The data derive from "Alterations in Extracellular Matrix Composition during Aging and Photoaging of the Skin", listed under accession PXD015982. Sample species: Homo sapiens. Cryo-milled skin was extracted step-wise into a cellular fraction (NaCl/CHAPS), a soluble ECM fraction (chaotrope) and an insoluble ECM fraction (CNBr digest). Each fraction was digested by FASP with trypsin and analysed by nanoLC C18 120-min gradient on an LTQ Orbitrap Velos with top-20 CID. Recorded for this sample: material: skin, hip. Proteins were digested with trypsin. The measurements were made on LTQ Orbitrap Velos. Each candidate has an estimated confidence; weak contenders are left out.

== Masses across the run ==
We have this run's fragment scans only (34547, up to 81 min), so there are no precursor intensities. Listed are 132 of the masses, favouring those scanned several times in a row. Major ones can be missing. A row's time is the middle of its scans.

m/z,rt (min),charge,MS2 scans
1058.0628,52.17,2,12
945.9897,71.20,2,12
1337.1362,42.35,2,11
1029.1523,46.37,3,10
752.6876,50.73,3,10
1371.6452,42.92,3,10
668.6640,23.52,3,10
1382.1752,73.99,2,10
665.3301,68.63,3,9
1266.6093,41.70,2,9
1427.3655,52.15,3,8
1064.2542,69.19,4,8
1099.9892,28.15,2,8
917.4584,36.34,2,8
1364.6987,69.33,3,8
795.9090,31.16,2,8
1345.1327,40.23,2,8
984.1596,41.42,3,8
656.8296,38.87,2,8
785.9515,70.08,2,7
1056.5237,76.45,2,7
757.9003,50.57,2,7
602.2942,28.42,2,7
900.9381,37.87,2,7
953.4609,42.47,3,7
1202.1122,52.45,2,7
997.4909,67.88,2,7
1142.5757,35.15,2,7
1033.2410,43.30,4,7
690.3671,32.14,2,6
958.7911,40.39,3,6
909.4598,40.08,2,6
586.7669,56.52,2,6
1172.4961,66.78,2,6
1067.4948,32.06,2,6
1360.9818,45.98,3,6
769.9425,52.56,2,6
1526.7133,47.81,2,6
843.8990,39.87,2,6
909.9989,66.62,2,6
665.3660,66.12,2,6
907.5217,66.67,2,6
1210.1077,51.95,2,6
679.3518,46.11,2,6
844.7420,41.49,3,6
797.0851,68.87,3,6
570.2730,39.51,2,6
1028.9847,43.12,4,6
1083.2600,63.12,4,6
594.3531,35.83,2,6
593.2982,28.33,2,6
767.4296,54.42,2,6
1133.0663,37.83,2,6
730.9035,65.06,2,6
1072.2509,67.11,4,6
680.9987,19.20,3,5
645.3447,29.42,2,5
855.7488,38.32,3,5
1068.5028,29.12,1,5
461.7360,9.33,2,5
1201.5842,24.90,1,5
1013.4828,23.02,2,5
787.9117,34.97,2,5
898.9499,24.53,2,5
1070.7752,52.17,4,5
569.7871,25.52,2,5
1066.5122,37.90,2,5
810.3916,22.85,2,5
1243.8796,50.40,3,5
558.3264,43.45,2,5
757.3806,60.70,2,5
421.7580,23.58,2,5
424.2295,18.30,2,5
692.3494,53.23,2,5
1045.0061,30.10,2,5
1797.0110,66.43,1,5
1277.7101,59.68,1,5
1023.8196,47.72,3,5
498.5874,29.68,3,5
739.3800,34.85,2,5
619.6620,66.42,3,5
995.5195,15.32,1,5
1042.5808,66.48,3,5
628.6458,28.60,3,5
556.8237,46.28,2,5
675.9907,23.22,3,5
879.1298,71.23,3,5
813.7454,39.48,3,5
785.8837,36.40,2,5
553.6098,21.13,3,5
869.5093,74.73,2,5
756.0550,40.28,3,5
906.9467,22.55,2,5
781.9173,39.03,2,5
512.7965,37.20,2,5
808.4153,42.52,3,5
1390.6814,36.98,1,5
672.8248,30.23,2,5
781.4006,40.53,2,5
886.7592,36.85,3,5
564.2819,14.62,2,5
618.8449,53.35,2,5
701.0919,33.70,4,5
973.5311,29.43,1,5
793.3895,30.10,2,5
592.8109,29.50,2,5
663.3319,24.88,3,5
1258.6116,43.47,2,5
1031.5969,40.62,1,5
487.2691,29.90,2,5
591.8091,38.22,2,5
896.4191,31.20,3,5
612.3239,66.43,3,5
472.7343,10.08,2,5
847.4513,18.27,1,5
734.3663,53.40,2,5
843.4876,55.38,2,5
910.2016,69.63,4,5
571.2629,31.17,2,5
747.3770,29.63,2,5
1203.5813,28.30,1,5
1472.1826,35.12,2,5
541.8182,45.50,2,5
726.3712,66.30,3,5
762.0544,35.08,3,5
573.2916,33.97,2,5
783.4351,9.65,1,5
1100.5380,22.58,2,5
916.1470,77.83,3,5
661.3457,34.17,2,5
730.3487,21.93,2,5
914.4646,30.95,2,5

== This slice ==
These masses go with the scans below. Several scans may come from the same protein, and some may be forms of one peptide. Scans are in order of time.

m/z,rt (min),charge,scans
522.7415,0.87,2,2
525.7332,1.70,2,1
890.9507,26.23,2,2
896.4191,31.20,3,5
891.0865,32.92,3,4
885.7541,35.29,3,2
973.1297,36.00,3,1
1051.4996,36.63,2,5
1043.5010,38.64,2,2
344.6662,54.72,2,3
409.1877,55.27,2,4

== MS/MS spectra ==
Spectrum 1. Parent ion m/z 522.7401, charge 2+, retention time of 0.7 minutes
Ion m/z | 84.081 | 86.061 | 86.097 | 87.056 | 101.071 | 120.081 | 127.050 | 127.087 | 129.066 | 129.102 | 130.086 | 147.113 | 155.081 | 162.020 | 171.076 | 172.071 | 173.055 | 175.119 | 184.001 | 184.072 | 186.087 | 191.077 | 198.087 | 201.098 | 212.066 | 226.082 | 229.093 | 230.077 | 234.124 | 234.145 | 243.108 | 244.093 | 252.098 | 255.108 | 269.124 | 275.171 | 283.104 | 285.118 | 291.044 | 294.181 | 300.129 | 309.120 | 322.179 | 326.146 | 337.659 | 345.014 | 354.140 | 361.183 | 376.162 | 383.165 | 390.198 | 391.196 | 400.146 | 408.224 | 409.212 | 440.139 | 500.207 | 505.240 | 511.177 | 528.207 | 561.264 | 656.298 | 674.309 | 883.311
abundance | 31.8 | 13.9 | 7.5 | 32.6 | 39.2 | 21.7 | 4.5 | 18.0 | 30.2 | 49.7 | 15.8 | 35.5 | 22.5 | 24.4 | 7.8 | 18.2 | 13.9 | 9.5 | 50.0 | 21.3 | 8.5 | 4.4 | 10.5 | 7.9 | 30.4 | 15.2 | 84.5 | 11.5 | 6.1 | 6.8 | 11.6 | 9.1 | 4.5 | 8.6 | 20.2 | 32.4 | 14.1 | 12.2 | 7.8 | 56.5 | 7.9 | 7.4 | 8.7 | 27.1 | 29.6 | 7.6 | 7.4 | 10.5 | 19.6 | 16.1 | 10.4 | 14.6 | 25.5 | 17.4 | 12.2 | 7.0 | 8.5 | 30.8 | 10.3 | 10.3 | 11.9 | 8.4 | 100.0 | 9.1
Peptide: GANGAP(ox)GNDGAK, probability 90%
Interpreted peaks: 147.113 y1, 275.171 y3, 390.198 y4, 561.264 y6, 674.309 y7, 337.659 y7 2+, 129.066 b2, 243.108 b3, 300.129 b4, 129.102 y1-H2O, 130.086 y1-NH3, 656.298 y7-H2O, 226.082 b3-NH3, 283.104 b4-NH3, 354.140 b5-NH3, 101.071 a2, 244.093 internal DGA, 285.118 internal P(ox)GN, 400.146 internal P(ox)GND, 528.207 internal P(ox)GNDGA, 84.081 Imm-K-NH3, 87.056 Imm-N

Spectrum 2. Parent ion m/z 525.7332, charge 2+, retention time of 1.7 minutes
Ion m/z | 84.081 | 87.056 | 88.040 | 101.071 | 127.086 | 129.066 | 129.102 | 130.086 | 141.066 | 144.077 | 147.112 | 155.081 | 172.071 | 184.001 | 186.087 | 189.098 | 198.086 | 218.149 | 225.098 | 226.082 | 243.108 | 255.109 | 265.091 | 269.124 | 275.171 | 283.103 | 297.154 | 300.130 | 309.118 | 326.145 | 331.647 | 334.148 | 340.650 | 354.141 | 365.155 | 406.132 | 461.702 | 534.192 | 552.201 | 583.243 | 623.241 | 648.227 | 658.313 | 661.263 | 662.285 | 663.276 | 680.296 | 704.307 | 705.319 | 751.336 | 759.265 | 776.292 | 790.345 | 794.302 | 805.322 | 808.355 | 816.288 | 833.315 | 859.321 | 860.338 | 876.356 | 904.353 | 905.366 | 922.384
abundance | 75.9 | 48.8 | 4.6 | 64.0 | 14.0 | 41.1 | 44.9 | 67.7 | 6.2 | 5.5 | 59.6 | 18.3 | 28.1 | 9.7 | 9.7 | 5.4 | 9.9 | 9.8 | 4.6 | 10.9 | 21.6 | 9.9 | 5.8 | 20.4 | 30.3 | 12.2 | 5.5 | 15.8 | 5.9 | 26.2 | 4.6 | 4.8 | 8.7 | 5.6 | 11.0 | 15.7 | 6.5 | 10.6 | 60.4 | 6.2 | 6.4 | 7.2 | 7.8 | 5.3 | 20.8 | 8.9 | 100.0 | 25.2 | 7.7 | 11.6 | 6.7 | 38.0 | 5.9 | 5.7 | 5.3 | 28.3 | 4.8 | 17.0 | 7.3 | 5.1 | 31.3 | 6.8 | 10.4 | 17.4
Compared with scan 1, this peptide measures about 5.99 Da heavier. Shared peaks include scan 1's b2, b3, b4, y1 and y3. Moved by the same mass, divided by the ion's charge: that scan's y7 to 680.296, y7 2+ to 340.650.
Peptide: GANGAPGNDGAK + a sodium ion in place of a proton (+21.982 Da) (site open), probability 90%
Interpreted peaks: 147.112 y1, 218.149 y2, 275.171 y3, 583.243 y6, 680.296 y7, 340.650 y7 2+, 751.336 y8, 808.355 y9, 461.702 y10 2+, 129.066 b2, 243.108 b3, 300.130 b4, 776.292 b9, 833.315 b10, 904.353 b11, 129.102 y1-H2O, 130.086 y1-NH3, 662.285 y7-H2O, 663.276 y7-NH3, 331.647 y7-H2O 2+, 790.345 y9-H2O, 905.366 y10-NH3, 225.098 b3-H2O, 226.082 b3-NH3, 283.103 b4-NH3, 354.141 b5-NH3, 759.265 b9-NH3, 816.288 b10-NH3, 101.071 a2, 805.322 a10, 876.356 a11, 127.086 internal PG-CO, 144.077 internal NG-CO, 155.081 internal PG, 172.071 internal NG, 186.087 internal AN, 269.124 internal PGN, 406.132 internal PGND(na), 534.192 internal PGND(na)GA, 84.081 Imm-K-NH3, 87.056 Imm-N

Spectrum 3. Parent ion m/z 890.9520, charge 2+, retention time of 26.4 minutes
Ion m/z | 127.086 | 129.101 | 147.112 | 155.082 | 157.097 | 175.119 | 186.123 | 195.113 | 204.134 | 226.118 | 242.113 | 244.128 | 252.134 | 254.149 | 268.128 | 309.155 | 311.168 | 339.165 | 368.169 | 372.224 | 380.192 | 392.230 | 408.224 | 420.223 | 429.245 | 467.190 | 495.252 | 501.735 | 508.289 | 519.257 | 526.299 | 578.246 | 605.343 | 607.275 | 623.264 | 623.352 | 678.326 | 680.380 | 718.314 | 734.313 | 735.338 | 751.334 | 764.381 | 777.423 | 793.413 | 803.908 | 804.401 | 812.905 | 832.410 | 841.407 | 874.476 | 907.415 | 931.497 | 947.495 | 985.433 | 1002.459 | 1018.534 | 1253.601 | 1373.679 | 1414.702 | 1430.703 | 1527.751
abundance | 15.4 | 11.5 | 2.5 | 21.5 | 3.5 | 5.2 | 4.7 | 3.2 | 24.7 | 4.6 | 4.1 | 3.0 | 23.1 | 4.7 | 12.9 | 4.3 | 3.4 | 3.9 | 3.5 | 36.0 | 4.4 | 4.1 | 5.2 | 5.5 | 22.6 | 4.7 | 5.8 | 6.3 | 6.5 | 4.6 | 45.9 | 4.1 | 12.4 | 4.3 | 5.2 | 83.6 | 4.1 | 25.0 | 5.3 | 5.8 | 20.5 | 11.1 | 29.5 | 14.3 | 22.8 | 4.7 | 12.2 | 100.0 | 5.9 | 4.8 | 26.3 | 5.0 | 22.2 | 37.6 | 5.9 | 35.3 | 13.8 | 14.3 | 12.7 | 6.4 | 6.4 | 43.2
Peptide: VGPPGP(ox)SGNAGPPGPPGPAGK, probability 15%; else VGPPGPSGNAGPP(ox)GPPGPAGK, probability 15%
Interpreted peaks under the best match: 147.112 y1, 204.134 y2, 372.224 y4, 429.245 y5, 526.299 y6, 623.352 y7, 777.423 y9, 874.476 y10, 931.497 y11, 1373.679 y16, 1430.703 y17, 1527.751 y18, 764.381 y18 2+, 812.905 y19 2+, 841.407 y20 2+, 157.097 b2, 254.149 b3, 408.224 b5, 907.415 b11, 186.123 y2-H2O, 803.908 y19-H2O 2+, 804.401 y19-NH3 2+, 129.101 a2, 127.086 internal GP-CO, 155.082 internal GP, 195.113 internal PP, 226.118 internal AGP, 252.134 internal GPP, 268.128 internal PGP(ox), 309.155 internal GPPG, 380.192 internal PGPAG, 420.223 internal PPGPA

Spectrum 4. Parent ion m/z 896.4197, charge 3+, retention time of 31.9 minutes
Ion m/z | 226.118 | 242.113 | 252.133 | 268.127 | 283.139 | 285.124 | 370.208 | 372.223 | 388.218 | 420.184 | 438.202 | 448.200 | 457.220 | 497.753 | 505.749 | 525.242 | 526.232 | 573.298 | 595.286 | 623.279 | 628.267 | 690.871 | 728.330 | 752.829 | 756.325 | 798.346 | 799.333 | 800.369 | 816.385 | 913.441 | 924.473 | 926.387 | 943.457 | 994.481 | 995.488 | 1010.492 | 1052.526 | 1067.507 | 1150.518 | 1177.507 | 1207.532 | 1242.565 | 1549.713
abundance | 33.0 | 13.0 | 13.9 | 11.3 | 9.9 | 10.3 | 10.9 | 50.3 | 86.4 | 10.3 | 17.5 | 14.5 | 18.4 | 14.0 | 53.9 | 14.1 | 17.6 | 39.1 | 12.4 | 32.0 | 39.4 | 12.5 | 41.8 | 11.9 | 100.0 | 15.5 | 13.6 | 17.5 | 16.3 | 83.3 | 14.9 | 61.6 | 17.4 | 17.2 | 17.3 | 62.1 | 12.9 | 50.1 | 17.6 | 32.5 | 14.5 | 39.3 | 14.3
Peptide: GAP(ox)GDRGEP(ox)GPPGPAGFAGPPGADGQP(ox)GAK, probability 30%
Interpreted peaks: 388.218 y4, 573.298 y6, 816.385 y9, 913.441 y10, 457.220 y10 2+, 1010.492 y11, 505.749 y11 2+, 1067.507 y12, 242.113 b3, 756.325 b8, 926.387 b10, 1177.507 b13, 1549.713 b17, 1150.518 b26 2+, 370.208 y4-H2O, 728.330 a8, 226.118 internal GPA, 252.133 internal GPP, 268.127 internal P(ox)GP, 283.139 internal GPAG, 628.267 internal P(ox)GDRGE

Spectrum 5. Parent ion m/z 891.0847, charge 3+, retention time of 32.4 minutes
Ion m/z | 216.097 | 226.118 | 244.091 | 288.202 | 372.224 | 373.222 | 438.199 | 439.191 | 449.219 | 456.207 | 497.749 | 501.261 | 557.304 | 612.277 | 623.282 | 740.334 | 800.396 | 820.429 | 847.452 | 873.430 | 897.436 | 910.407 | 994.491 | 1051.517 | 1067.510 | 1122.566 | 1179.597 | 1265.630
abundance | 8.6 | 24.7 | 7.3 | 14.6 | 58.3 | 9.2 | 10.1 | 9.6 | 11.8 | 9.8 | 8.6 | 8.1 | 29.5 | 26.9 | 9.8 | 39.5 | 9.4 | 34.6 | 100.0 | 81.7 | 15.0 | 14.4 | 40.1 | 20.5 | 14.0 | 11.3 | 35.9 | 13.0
Peptide: GAPGDRGEP(ox)GPP(ox)GPAGFAGPPGADGQPGAK, probability 35%
Interpreted peaks: 372.224 y4, 557.304 y6, 800.396 y9, 897.436 y10, 449.219 y10 2+, 994.491 y11, 497.749 y11 2+, 1051.517 y12, 1122.566 y13, 226.118 b3, 740.334 b8, 910.407 b10, 244.091 internal GAD, 438.199 internal P(ox)GPP(ox)G, 612.277 internal PGDRGE

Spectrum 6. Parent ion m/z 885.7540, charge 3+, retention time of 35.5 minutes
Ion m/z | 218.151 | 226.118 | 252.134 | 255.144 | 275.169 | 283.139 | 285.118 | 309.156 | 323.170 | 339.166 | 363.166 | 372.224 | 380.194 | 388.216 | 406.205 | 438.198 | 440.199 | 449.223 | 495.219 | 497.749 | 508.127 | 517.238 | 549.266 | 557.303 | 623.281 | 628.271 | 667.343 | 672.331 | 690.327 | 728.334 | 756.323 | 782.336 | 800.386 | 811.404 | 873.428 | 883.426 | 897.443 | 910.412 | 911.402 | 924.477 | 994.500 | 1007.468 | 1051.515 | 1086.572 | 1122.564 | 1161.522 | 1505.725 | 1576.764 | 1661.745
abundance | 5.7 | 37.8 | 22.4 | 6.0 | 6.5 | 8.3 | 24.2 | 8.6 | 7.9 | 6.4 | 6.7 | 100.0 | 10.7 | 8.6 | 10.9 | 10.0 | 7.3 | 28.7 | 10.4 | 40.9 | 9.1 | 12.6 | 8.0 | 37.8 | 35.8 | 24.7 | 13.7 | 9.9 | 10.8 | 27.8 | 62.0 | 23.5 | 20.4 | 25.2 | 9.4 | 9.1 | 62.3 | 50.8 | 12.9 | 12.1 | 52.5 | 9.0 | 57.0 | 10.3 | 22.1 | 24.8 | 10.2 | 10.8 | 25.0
Peptide: GAP(ox)GDRGEPGPPGPAGFAGPPGADGQPGAK, probability 55%
Interpreted peaks: 218.151 y2, 275.169 y3, 372.224 y4, 557.303 y6, 672.331 y7, 800.386 y9, 897.443 y10, 449.223 y10 2+, 994.500 y11, 497.749 y11 2+, 1051.515 y12, 1122.564 y13, 873.428 y20 2+, 756.323 b8, 910.412 b10, 1007.468 b11, 1161.522 b13, 1661.745 b19, 690.327 y16-H2O 2+, 495.219 b11-H2O 2+, 728.334 a8, 226.118 internal QP, 252.134 internal PGP, 283.139 internal GQP, 309.156 internal GPPG, 323.170 internal PGPA, 380.194 internal PGPAG, 406.205 internal PGPPG, 438.198 internal PPGAD, 628.271 internal P(ox)GDRGE

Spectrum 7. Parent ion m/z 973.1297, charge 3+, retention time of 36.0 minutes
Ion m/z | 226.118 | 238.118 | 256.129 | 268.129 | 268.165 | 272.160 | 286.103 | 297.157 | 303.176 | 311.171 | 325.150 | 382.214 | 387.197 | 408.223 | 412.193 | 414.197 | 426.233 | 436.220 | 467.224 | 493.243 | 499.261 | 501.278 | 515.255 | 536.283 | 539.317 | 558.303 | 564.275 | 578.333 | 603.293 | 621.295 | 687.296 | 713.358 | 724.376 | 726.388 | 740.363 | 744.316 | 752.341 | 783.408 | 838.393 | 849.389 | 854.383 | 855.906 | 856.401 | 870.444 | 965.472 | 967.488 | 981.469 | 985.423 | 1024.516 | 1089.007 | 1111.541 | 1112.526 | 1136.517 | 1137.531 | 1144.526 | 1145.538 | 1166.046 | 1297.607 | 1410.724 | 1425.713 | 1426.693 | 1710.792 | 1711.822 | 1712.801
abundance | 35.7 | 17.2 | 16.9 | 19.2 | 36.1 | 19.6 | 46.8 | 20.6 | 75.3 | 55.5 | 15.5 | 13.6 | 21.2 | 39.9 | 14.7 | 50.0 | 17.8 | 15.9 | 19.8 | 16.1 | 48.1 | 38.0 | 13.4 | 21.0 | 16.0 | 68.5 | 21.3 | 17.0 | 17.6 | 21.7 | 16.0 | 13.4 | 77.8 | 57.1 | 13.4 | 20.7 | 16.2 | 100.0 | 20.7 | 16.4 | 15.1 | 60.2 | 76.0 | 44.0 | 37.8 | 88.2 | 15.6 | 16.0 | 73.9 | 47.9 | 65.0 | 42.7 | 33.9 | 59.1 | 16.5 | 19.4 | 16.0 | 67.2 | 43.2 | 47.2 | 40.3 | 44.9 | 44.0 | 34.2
Peptide: no confident match

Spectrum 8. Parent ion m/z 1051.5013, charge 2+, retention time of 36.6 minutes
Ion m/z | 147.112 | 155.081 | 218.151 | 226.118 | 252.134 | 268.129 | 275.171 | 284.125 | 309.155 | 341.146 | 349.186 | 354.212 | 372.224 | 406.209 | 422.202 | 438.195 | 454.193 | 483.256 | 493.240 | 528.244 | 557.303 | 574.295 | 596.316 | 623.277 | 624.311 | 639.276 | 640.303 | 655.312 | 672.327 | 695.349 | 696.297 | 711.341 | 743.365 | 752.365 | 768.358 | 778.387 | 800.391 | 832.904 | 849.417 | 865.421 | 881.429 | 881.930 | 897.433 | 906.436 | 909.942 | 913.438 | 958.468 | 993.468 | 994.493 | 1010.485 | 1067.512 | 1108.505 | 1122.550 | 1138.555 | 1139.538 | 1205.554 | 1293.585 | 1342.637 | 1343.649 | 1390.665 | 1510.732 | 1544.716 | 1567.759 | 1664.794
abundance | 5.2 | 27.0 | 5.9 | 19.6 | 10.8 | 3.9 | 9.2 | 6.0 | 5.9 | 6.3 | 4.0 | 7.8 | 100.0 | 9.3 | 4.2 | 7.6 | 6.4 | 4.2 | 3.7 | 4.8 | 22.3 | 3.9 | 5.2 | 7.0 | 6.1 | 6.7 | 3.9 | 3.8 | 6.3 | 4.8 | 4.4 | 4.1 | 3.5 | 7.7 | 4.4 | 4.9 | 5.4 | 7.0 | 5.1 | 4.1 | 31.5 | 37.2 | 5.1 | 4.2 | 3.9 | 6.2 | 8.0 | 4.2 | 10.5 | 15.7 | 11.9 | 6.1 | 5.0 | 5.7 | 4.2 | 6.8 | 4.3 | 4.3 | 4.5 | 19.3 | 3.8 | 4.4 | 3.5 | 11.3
Peptide: GEPGPPGPAGFAGPP(ox)GADGQPGAK, probability 70%
Interpreted peaks: 147.112 y1, 218.151 y2, 275.171 y3, 372.224 y4, 557.303 y6, 672.327 y7, 743.365 y8, 800.391 y9, 913.438 y10, 1010.485 y11, 1067.512 y12, 1138.555 y13, 1342.637 y15, 1510.732 y17, 1567.759 y18, 1664.794 y19, 832.904 y19 2+, 881.429 y20 2+, 909.942 y21 2+, 958.468 y22 2+, 284.125 b3, 341.146 b4, 438.195 b5, 354.212 y4-H2O, 483.256 y5-NH3, 655.312 y7-NH3, 993.468 y11-NH3, 155.081 internal PG, 226.118 internal QP, 252.134 internal PGP, 268.129 internal GPP(ox), 309.155 internal GPPG, 349.186 internal PGPP, 406.209 internal PGPPG, 454.193 internal PP(ox)GAD, 881.930 y20 2+ iso1, 1343.649 y15 iso1

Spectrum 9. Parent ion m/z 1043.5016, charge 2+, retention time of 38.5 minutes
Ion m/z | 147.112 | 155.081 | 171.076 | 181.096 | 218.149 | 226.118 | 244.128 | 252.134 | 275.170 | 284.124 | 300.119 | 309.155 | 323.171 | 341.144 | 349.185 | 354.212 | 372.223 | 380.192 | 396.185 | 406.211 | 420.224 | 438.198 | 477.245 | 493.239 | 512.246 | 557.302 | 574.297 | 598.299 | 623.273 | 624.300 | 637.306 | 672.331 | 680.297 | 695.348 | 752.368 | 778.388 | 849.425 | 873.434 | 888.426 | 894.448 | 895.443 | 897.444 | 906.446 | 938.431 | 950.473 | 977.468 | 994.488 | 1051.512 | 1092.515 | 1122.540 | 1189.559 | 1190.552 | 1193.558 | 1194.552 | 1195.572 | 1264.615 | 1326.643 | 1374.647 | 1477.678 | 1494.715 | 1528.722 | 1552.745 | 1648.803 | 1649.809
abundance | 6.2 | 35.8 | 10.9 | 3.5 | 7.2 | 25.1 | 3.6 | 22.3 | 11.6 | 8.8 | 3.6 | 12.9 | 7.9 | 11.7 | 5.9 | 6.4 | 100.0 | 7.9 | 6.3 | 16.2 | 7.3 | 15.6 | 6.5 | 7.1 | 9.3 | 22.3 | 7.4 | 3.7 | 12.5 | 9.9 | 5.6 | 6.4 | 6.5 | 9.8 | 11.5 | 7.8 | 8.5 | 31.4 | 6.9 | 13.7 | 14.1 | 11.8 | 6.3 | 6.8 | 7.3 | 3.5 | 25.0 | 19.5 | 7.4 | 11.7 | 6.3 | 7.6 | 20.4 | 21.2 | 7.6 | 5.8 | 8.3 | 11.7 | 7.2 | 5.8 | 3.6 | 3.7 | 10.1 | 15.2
Peptide: GEPGPPGPAGFAGPPGADGQPGAK, probability 99%
Interpreted peaks: 147.112 y1, 218.149 y2, 275.170 y3, 372.223 y4, 557.302 y6, 672.331 y7, 897.444 y10, 994.488 y11, 1051.512 y12, 1122.540 y13, 1326.643 y15, 1494.715 y17, 1648.803 y19, 873.434 y20 2+, 950.473 y22 2+, 284.124 b3, 341.144 b4, 438.198 b5, 1092.515 b13, 1189.559 b14, 354.212 y4-H2O, 977.468 y11-NH3, 155.081 internal PG, 226.118 internal QP, 252.134 internal PGP, 309.155 internal GPPG, 323.171 internal PGPA, 349.185 internal PGPP, 380.192 internal PGPAG, 406.211 internal PGPPG, 420.224 internal PPGPA, 477.245 internal PPGPAG, 1649.809 y19 iso1

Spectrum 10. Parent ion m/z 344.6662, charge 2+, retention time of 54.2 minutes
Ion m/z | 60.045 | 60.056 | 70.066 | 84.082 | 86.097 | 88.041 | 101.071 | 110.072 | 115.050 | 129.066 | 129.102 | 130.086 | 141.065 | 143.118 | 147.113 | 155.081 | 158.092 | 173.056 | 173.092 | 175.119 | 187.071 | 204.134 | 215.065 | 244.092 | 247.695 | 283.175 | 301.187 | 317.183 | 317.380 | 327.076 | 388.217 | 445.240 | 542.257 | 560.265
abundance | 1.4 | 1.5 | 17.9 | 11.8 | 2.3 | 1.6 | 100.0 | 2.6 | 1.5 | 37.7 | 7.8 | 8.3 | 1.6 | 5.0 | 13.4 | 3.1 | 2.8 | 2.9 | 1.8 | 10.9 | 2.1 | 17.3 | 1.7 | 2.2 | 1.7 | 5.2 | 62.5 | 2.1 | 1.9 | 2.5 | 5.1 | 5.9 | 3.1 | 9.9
Peptide: GADGSPGK, probability 99%
Interpreted peaks: 147.113 y1, 204.134 y2, 301.187 y3, 388.217 y4, 445.240 y5, 560.265 y6, 129.066 b2, 244.092 b3, 129.102 y1-H2O, 130.086 y1-NH3, 283.175 y3-H2O, 542.257 y6-H2O, 101.071 a2, 155.081 internal PG, 173.056 internal DG, 187.071 internal AD, 60.045 Imm-S, 70.066 Imm-P, 84.082 Imm-K-NH3, 88.041 Imm-D

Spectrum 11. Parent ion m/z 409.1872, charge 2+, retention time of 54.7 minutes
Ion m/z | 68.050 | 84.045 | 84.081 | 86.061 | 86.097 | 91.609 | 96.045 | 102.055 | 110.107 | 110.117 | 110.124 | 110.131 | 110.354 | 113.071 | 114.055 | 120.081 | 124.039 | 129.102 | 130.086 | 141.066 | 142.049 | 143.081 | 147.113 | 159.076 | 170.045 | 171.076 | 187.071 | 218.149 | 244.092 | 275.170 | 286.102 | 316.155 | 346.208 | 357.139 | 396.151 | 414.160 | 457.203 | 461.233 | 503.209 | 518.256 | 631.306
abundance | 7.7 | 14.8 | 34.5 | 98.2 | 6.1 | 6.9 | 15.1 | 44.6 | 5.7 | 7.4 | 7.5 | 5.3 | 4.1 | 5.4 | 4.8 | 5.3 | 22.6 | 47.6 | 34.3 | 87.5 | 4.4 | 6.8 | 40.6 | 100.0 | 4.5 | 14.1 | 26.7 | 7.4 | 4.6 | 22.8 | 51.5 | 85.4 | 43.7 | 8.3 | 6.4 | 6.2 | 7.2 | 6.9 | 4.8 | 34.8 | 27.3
Peptide: GEP(ox)GDAGAK, probability 90%
Interpreted peaks: 147.113 y1, 218.149 y2, 275.170 y3, 346.208 y4, 461.233 y5, 518.256 y6, 631.306 y7, 316.155 y7 2+, 187.071 b2, 357.139 b4, 129.102 y1-H2O, 130.086 y1-NH3, 159.076 a2, 143.081 internal P(ox)G-CO, 171.076 internal P(ox)G, 244.092 internal GDA, 286.102 internal P(ox)GD, 414.160 internal P(ox)GDAG, 84.045 Imm-E-H2O, 84.081 Imm-K-NH3, 102.055 Imm-E

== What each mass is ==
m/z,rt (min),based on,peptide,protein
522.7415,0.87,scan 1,GANGAP(ox)GNDGAK,COL1A1
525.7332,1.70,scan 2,"GANGAPGNDGAK and a sodium ion in place of a proton (+21.982 Da), position not fixed by the fragments",COL1A1
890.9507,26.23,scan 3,VGPPGP(ox)SGNAGPPGPPGPAGK (only a guess),"COL1A1, if the peptide is right"
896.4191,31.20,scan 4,GAP(ox)GDRGEP(ox)GPPGPAGFAGPPGADGQP(ox)GAK (only a guess),"COL1A1, if the peptide is right"
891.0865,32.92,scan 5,GAPGDRGEP(ox)GPP(ox)GPAGFAGPPGADGQPGAK (only a guess),"COL1A1, if the peptide is right"
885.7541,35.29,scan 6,GAP(ox)GDRGEPGPPGPAGFAGPPGADGQPGAK (uncertain),"COL1A1, if the peptide is right"
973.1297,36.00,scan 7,no label,-
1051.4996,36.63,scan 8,GEPGPPGPAGFAGPP(ox)GADGQPGAK (uncertain),"COL1A1, if the peptide is right"
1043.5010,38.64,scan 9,GEPGPPGPAGFAGPPGADGQPGAK,COL1A1
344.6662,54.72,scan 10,GADGSPGK,COL1A1
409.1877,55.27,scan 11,GEP(ox)GDAGAK,COL1A1

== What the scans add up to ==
- Scans 1, 2, 9, 10 and 11: 4 peptides of Collagen alpha-1(I) chain (COL1A1, P02452). These scans cover residues 698-709, 752-759 and 803-835 of its 1464 residues. Scans 3, 4, 5, 6 and 8 may belong here too.